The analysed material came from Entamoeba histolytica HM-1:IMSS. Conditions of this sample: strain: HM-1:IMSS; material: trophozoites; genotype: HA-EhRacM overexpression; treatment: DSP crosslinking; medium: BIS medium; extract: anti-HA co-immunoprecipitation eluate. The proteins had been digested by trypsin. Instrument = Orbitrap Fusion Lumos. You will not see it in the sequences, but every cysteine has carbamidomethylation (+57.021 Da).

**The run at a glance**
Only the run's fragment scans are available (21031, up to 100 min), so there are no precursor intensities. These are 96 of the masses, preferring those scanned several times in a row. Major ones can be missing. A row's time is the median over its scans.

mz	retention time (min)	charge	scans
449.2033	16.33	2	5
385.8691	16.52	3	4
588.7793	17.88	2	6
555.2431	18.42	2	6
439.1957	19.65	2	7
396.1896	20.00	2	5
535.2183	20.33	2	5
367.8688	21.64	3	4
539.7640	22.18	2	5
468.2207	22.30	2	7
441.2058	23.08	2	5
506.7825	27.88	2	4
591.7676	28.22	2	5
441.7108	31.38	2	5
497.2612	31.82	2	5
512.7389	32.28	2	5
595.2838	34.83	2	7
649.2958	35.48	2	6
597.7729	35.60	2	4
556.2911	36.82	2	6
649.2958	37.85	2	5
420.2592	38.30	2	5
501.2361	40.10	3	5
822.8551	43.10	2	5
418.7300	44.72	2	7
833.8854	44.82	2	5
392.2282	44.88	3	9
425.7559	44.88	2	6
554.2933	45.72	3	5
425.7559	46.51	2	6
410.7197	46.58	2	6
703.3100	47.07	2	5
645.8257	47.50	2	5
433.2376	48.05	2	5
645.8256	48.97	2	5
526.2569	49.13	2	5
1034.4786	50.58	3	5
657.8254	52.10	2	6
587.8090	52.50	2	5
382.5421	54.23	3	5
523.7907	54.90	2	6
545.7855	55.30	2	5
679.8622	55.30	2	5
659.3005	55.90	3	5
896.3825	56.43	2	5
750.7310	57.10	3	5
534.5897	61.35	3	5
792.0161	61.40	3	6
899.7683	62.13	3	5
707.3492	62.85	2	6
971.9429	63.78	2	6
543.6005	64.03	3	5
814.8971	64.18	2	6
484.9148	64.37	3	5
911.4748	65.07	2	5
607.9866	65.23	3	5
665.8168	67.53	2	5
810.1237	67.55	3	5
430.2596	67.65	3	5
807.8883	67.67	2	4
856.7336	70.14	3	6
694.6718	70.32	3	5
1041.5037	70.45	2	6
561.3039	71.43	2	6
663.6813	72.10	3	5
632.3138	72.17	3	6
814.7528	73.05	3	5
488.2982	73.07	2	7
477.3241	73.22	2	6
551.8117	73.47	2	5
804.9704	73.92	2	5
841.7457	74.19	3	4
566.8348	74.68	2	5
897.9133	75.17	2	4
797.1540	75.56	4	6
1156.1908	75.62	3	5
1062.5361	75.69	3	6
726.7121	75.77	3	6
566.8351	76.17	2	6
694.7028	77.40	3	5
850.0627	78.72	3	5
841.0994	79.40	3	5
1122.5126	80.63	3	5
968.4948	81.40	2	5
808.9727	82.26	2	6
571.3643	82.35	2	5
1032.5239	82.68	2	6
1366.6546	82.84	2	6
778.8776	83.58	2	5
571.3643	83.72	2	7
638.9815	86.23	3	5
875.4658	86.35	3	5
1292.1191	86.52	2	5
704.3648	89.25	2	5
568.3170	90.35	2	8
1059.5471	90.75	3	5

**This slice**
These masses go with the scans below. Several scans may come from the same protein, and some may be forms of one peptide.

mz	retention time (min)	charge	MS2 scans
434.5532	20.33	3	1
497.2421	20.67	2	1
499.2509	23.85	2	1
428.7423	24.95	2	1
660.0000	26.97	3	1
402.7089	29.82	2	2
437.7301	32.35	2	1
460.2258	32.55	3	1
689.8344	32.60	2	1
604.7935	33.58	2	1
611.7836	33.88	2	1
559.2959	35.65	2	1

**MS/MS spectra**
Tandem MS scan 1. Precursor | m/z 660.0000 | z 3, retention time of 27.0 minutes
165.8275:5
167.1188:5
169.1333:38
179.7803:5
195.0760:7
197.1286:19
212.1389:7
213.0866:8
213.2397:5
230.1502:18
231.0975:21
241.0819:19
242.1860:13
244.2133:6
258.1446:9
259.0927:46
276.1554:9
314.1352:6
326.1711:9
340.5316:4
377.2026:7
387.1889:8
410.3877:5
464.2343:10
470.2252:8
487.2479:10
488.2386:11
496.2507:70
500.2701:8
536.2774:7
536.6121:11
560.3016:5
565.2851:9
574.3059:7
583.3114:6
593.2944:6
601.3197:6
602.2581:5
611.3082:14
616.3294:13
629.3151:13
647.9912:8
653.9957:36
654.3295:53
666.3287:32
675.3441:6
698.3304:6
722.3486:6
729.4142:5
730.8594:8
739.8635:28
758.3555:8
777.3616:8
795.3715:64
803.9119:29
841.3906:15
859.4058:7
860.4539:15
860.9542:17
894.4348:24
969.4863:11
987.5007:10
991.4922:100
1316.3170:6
Leading candidate: EEIKEETKPVETTSTEK
Probability: 99%
Assignments: 276.1554 y2+; 377.2026 y3+; 464.2343 y4+; 565.2851 y5+; 666.3287 y6+; 795.3715 y7+; 894.4348 y8+; 991.4922 y9+; 496.2507 y9++; 560.3016 y10++; 675.3441 y12++; 739.8635 y13++; 803.9119 y14++; 536.2774 y14+++; 860.4539 y15++; 259.0927 b2+; 500.2701 b4+; 629.3151 b5+; 758.3555 b6+; 859.4058 b7+; 987.5007 b8+; 258.1446 y2-H2O+; 777.3616 y7-H2O+; 487.2479 y9-H2O++; 730.8594 y13-H2O++; 241.0819 b2-H2O+; 611.3082 b5-H2O+; 841.3906 b7-H2O+; 969.4863 b8-H2O+; 583.3114 b10-H2O++; 231.0975 a2+; 601.3197 a5+; 653.9957 precursor-H2O+++; 654.3295 precursor-NH3+++; 169.1333 PV-CO internal; 197.1286 PV internal; 212.1389 TK-H2O internal; 230.1502 TK internal; 242.1860 IK internal; 326.1711 PVE internal; 387.1889 KEE internal; 488.2386 KEET internal; 536.6121 y14+++ isotope; 860.9542 y15++ isotope

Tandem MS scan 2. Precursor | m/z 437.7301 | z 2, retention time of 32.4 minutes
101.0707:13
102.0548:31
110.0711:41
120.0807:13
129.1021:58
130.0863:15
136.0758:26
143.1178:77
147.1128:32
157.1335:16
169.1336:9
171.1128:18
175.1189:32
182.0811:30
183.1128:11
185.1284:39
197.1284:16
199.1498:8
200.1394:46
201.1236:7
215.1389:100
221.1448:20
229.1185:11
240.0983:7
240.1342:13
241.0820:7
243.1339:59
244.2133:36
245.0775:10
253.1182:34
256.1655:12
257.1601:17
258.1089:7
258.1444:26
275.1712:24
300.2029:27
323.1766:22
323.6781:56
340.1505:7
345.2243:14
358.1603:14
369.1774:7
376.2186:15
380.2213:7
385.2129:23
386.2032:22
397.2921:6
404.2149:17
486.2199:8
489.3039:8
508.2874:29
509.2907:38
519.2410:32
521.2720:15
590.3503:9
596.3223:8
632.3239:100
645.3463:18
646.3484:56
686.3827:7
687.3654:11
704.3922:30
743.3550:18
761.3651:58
Leading candidate: LELDEQK
Probability: 98%
Assignments: 147.1128 y1+; 275.1712 y2+; 404.2149 y3+; 519.2410 y4+; 632.3239 y5+; 761.3651 y6+; 243.1339 b2+; 129.1021 y1-H2O+; 130.0863 y1-NH3+; 257.1601 y2-H2O+; 258.1444 y2-NH3+; 386.2032 y3-H2O+; 743.3550 y6-H2O+; 215.1389 a2+; 340.1505 ELD-H2O internal; 358.1603 ELD internal; 486.2199 LDEQ internal; 101.0707 imm. Q; 102.0548 imm. E

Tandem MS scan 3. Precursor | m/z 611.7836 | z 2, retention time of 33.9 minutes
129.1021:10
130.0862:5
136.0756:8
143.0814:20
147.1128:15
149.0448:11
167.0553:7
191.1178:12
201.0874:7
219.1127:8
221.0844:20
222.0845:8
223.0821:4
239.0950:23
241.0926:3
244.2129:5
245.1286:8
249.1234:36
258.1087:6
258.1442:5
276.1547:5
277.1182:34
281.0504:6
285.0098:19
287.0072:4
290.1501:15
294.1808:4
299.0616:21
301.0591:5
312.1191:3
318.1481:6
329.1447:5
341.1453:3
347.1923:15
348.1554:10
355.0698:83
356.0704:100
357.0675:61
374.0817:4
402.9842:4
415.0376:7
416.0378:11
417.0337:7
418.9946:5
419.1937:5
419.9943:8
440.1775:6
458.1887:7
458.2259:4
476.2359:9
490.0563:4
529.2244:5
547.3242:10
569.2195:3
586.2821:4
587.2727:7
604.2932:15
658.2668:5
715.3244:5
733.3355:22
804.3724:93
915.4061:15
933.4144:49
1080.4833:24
Leading candidate: AAFEAEQEAEK
Probability: 99%
Assignments: 147.1128 y1+; 276.1547 y2+; 347.1923 y3+; 476.2359 y4+; 604.2932 y5+; 733.3355 y6+; 804.3724 y7+; 933.4144 y8+; 1080.4833 y9+; 143.0814 b2+; 290.1501 b3+; 419.1937 b4+; 129.1021 y1-H2O+; 130.0862 y1-NH3+; 258.1442 y2-H2O+; 458.2259 y4-H2O+; 586.2821 y5-H2O+; 587.2727 y5-NH3+; 715.3244 y6-H2O+; 915.4061 y8-H2O+; 329.1447 AEQ internal; 348.1554 AFE internal; 458.1887 EAEQ internal

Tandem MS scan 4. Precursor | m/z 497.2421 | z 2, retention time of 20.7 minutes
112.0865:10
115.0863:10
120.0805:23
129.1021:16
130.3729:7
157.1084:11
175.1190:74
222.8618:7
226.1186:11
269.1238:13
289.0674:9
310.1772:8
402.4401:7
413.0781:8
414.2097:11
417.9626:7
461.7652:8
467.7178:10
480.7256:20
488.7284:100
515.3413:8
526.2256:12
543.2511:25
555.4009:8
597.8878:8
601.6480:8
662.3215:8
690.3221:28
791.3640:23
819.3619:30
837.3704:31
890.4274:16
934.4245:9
Leading candidate: RQEEFER
Probability: 99%
Assignments: 175.1190 y1+; 837.3704 y6+; 414.2097 b3+; 543.2511 b4+; 690.3221 b5+; 819.3619 b6+; 157.1084 y1-H2O+; 526.2256 b4-NH3+; 662.3215 a5+; 791.3640 a6+; 488.7284 precursor-NH3++; 112.0865 imm. R-NH3; 120.0805 imm. F

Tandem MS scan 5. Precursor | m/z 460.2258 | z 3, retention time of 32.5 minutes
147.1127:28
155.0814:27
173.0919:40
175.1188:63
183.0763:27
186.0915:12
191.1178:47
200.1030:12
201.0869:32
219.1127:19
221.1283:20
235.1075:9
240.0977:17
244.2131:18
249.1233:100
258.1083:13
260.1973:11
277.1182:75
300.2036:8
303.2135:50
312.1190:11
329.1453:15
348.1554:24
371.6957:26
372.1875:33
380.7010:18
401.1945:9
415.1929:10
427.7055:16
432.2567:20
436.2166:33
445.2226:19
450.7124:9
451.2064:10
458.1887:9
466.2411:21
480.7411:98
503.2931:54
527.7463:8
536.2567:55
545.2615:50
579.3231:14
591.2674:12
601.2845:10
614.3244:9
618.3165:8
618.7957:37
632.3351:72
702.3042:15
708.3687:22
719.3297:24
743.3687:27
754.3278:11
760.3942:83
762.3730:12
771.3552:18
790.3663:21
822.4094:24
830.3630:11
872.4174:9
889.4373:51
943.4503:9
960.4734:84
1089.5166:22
Against scan 3, the neutral mass is about 156.10 Da heavier. Moved by the same mass: scan 3's y1+ to 303.2135 (y2+ here), y2+ to 432.2567 (y3+ here), y3+ to 503.2931 (y4+ here), y4+ to 632.3351 (y5+ here), y5+ to 760.3942 (y6+ here).
Leading candidate: AAFEAEQEAEKR
Probability: 99%
Assignments: 175.1188 y1+; 303.2135 y2+; 432.2567 y3+; 503.2931 y4+; 632.3351 y5+; 760.3942 y6+; 380.7010 y6++; 889.4373 y7+; 445.2226 y7++; 960.4734 y8+; 480.7411 y8++; 1089.5166 y9+; 545.2615 y9++; 618.7957 y10++; 614.3244 y5-H2O+; 743.3687 y6-NH3+; 371.6957 y6-H2O++; 372.1875 y6-NH3++; 872.4174 y7-NH3+; 436.2166 y7-H2O++; 943.4503 y8-NH3+; 536.2567 y9-H2O++; 173.0919 EA-CO internal; 183.0763 EA-H2O internal; 191.1178 AF-CO internal; 201.0869 EA internal; 219.1127 AF internal; 240.0977 EQ-H2O internal; 249.1233 FE-CO internal; 258.1083 EQ internal; 277.1182 FE internal; 329.1453 AEQ internal; 348.1554 AFE internal; 458.1887 EAEQ internal

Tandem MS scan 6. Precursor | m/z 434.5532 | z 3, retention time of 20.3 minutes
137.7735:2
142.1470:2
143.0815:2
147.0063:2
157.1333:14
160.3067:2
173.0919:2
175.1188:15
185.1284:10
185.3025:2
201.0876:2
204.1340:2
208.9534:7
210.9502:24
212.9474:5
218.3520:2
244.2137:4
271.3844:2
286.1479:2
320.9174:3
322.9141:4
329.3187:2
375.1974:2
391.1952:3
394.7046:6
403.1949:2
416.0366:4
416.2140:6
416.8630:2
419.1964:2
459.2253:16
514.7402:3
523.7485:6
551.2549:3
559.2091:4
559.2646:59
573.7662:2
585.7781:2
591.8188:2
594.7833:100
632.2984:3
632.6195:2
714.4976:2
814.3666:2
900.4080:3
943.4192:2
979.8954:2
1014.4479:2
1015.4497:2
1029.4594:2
Leading candidate: IAAEEREQAER
Probability: 99%
Assignments: 175.1188 y1+; 375.1974 y3+; 632.2984 y5+; 394.7046 y6++; 459.2253 y7++; 523.7485 y8++; 559.2646 y9++; 594.7833 y10++; 185.1284 b2+; 286.1479 y2-H2O+; 900.4080 y7-NH3+; 1029.4594 y8-NH3+; 514.7402 y8-H2O++; 585.7781 y10-H2O++; 391.1952 b7-H2O++; 157.1333 a2+; 143.0815 AA internal; 173.0919 AE-CO internal; 201.0876 AE internal

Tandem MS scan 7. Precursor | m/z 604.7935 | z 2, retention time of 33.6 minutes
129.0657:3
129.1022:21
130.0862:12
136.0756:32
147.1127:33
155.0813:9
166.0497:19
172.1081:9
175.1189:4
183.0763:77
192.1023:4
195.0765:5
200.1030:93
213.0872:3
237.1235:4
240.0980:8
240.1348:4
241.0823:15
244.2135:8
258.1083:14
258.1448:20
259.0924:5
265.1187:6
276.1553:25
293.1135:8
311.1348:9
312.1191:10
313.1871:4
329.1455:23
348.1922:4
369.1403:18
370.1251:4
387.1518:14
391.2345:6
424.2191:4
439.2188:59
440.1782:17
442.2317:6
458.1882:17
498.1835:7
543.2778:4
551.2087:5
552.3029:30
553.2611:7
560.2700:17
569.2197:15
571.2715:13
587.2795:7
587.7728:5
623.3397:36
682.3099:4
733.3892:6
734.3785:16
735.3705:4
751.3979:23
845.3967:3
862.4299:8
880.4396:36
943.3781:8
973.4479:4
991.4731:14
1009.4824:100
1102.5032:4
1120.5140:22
Leading candidate: AQEEQALYEK
Probability: 99%
Assignments: 147.1127 y1+; 276.1553 y2+; 439.2188 y3+; 552.3029 y4+; 623.3397 y5+; 751.3979 y6+; 880.4396 y7+; 1009.4824 y8+; 200.1030 b2+; 329.1455 b3+; 458.1882 b4+; 129.1022 y1-H2O+; 130.0862 y1-NH3+; 258.1448 y2-H2O+; 733.3892 y6-H2O+; 734.3785 y6-NH3+; 862.4299 y7-H2O+; 991.4731 y8-H2O+; 1120.5140 y9-NH3+; 560.2700 y9-H2O++; 183.0763 b2-NH3+; 311.1348 b3-H2O+; 312.1191 b3-NH3+; 440.1782 b4-H2O+; 569.2197 b5-NH3+; 172.1081 a2+; 240.0980 QE-H2O internal; 241.0823 EE-H2O internal; 258.1083 QE internal; 259.0924 EE internal; 265.1187 YE-CO internal; 293.1135 YE internal; 313.1871 QAL internal; 348.1922 ALY internal; 369.1403 QEE-H2O internal; 387.1518 QEE internal; 442.2317 EQAL internal; 136.0756 imm. Y

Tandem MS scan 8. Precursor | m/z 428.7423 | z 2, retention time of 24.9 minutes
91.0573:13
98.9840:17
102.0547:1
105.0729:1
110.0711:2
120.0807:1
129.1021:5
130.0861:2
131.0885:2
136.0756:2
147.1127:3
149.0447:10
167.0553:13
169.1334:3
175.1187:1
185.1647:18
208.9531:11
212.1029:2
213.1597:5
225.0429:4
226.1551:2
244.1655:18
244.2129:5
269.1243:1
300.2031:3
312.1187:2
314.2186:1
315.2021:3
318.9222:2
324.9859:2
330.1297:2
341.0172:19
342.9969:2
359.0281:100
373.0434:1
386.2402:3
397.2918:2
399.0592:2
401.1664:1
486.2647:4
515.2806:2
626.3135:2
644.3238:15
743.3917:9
Leading candidate: IVEEAAPK
Probability: 99%
Assignments: 147.1127 y1+; 244.1655 y2+; 315.2021 y3+; 386.2402 y4+; 515.2806 y5+; 644.3238 y6+; 743.3917 y7+; 213.1597 b2+; 129.1021 y1-H2O+; 130.0861 y1-NH3+; 226.1551 y2-H2O+; 626.3135 y6-H2O+; 185.1647 a2+; 312.1187 EEA-H2O internal; 330.1297 EEA internal; 401.1664 EEAA internal; 102.0547 imm. E

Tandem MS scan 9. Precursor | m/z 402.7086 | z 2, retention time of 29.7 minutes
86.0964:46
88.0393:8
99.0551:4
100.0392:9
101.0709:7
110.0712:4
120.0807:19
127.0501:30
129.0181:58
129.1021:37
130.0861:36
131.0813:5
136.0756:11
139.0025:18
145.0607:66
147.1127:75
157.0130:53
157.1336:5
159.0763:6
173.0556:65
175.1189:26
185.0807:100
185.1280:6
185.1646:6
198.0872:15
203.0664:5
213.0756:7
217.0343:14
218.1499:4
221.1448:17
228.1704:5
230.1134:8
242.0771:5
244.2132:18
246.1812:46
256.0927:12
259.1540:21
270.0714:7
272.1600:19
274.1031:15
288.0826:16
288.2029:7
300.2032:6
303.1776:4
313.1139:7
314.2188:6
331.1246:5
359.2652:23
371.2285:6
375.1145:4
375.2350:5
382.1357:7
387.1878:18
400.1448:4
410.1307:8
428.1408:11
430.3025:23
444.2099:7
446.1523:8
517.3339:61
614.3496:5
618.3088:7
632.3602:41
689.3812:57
Leading candidate: GDDEKLK
Probability: 65%
Next best: anything else (35%)
Assignments: 147.1127 y1+; 517.3339 y4+; 632.3602 y5+; 173.0556 b2+; 288.0826 b3+; 129.1021 y1-H2O+; 130.0861 y1-NH3+; 614.3496 y5-H2O+; 270.0714 b3-H2O+; 145.0607 a2+; 371.2285 EKL internal; 86.0964 imm. L/I; 88.0393 imm. D

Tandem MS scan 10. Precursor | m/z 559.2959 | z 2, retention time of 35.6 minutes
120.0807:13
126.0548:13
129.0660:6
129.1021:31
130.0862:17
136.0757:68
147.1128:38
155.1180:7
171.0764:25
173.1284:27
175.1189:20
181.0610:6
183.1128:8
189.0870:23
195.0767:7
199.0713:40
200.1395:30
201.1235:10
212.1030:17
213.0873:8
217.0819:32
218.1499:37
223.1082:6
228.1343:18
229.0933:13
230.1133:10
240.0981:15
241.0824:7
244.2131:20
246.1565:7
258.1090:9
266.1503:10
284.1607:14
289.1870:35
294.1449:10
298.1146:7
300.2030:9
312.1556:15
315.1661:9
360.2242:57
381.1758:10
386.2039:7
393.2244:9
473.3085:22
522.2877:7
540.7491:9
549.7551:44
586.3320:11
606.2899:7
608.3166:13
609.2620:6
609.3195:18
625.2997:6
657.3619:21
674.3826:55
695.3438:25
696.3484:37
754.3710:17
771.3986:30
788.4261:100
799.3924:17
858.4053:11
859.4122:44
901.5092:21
Leading candidate: ESINNSIAAAK
Probability: 99%
Assignments: 147.1128 y1+; 218.1499 y2+; 289.1870 y3+; 360.2242 y4+; 473.3085 y5+; 674.3826 y7+; 788.4261 y8+; 901.5092 y9+; 217.0819 b2+; 129.1021 y1-H2O+; 130.0862 y1-NH3+; 200.1395 y2-H2O+; 201.1235 y2-NH3+; 657.3619 y7-NH3+; 771.3986 y8-NH3+; 386.2039 y8-NH3++; 199.0713 b2-H2O+; 312.1556 b3-H2O+; 189.0870 a2+; 228.1343 IN internal; 229.0933 NN internal; 315.1661 SIN internal
Likely interfering peptide: QEYSSQFAR (2+), giving 175.1189 y1+; 246.1565 y2+; 258.1090 b2+; 393.2244 y3+; 608.3166 y5+; 695.3438 y6+; 858.4053 y7+

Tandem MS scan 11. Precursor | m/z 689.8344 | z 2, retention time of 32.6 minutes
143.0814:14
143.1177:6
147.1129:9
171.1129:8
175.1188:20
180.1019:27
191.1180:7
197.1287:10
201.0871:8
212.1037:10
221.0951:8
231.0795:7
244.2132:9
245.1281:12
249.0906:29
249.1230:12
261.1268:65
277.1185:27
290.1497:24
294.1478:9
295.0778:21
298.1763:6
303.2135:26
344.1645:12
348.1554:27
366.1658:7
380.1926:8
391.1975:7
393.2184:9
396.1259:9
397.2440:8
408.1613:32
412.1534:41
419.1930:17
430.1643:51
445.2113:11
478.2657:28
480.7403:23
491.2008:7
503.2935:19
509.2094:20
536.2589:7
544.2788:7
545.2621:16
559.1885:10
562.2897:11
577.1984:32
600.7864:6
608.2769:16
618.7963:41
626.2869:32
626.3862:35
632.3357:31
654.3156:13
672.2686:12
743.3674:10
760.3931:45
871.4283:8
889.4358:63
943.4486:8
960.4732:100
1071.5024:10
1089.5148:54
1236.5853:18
Same neutral mass as scan 5, at another charge and at about the same time. The peaks in common include that scan's y5+, y6+, y7+, y8+, y8++, y9+, y9++ and y10++.
Leading candidate: AAFEAEQEAEKR
Probability: 99%
Assignments: 175.1188 y1+; 303.2135 y2+; 503.2935 y4+; 632.3357 y5+; 760.3931 y6+; 889.4358 y7+; 960.4732 y8+; 480.7403 y8++; 1089.5148 y9+; 545.2621 y9++; 1236.5853 y10+; 618.7963 y10++; 654.3156 y11++; 143.0814 b2+; 290.1497 b3+; 419.1930 b4+; 743.3674 y6-NH3+; 871.4283 y7-H2O+; 943.4486 y8-NH3+; 1071.5024 y9-H2O+; 536.2589 y9-H2O++; 391.1975 a4+; 201.0871 EA internal; 249.1230 FE-CO internal; 277.1185 FE internal; 348.1554 AFE internal

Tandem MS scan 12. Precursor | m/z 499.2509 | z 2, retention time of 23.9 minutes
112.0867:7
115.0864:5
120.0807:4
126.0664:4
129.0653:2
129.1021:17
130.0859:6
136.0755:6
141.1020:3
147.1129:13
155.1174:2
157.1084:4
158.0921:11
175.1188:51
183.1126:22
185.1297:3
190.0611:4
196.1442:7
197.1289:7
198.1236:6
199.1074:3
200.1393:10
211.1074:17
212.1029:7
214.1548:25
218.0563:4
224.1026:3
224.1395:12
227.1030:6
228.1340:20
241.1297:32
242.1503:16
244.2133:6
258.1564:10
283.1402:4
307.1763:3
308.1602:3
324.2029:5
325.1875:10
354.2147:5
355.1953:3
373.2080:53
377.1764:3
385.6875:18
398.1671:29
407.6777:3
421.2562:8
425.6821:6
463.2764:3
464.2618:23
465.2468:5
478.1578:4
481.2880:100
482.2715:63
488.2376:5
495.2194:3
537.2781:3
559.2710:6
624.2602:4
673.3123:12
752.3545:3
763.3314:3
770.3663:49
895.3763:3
Leading candidate: LNPNADPEK
Probability: 99%
Assignments: 147.1129 y1+; 373.2080 y3+; 488.2376 y4+; 559.2710 y5+; 673.3123 y6+; 770.3663 y7+; 385.6875 y7++; 228.1340 b2+; 325.1875 b3+; 129.1021 y1-H2O+; 130.0859 y1-NH3+; 355.1953 y3-H2O+; 752.3545 y7-H2O+; 377.1764 y7-NH3++; 211.1074 b2-NH3+; 307.1763 b3-H2O+; 308.1602 b3-NH3+; 200.1393 a2+; 283.1402 PNA internal; 398.1671 PNAD internal; 495.2194 PNADP internal; 624.2602 PNADPE internal

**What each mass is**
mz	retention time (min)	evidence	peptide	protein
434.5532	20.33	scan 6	IAAEEREQAER	Uncharacterized protein (C4LUX3)
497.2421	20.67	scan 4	RQEEFER	Uncharacterized protein (C4LUX3)
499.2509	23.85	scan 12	LNPNADPEK	Uncharacterized protein (C4LUX3)
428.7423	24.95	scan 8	IVEEAAPK	Uncharacterized protein (C4LUX3)
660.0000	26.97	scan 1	EEIKEETKPVETTSTEK	Uncharacterized protein (C4LUX3)
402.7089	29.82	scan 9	GDDEKLK (uncertain)	Uncharacterized protein (C4LUX3), if the peptide is right
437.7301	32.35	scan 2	LELDEQK	Uncharacterized protein (C4LUX3)
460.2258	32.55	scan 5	AAFEAEQEAEKR	Uncharacterized protein (C4LUX3)
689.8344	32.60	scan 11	AAFEAEQEAEKR	Uncharacterized protein (C4LUX3)
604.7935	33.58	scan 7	AQEEQALYEK	Uncharacterized protein (C4LUX3)
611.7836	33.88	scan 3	AAFEAEQEAEK	Uncharacterized protein (C4LUX3)
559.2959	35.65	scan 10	ESINNSIAAAK	Uncharacterized protein (C4LUX3)

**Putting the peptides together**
- Scans 1, 2, 3, 4, 5, 6, 7, 8, 10, 11 and 12: 10 peptides of Uncharacterized protein (EHI_092080, C4LUX3). These scans cover residues 109-119, 135-148, 219-228, 264-275, 278-288, 308-316 and 399-423 of its 482 residues. Scan 9 may belong here too.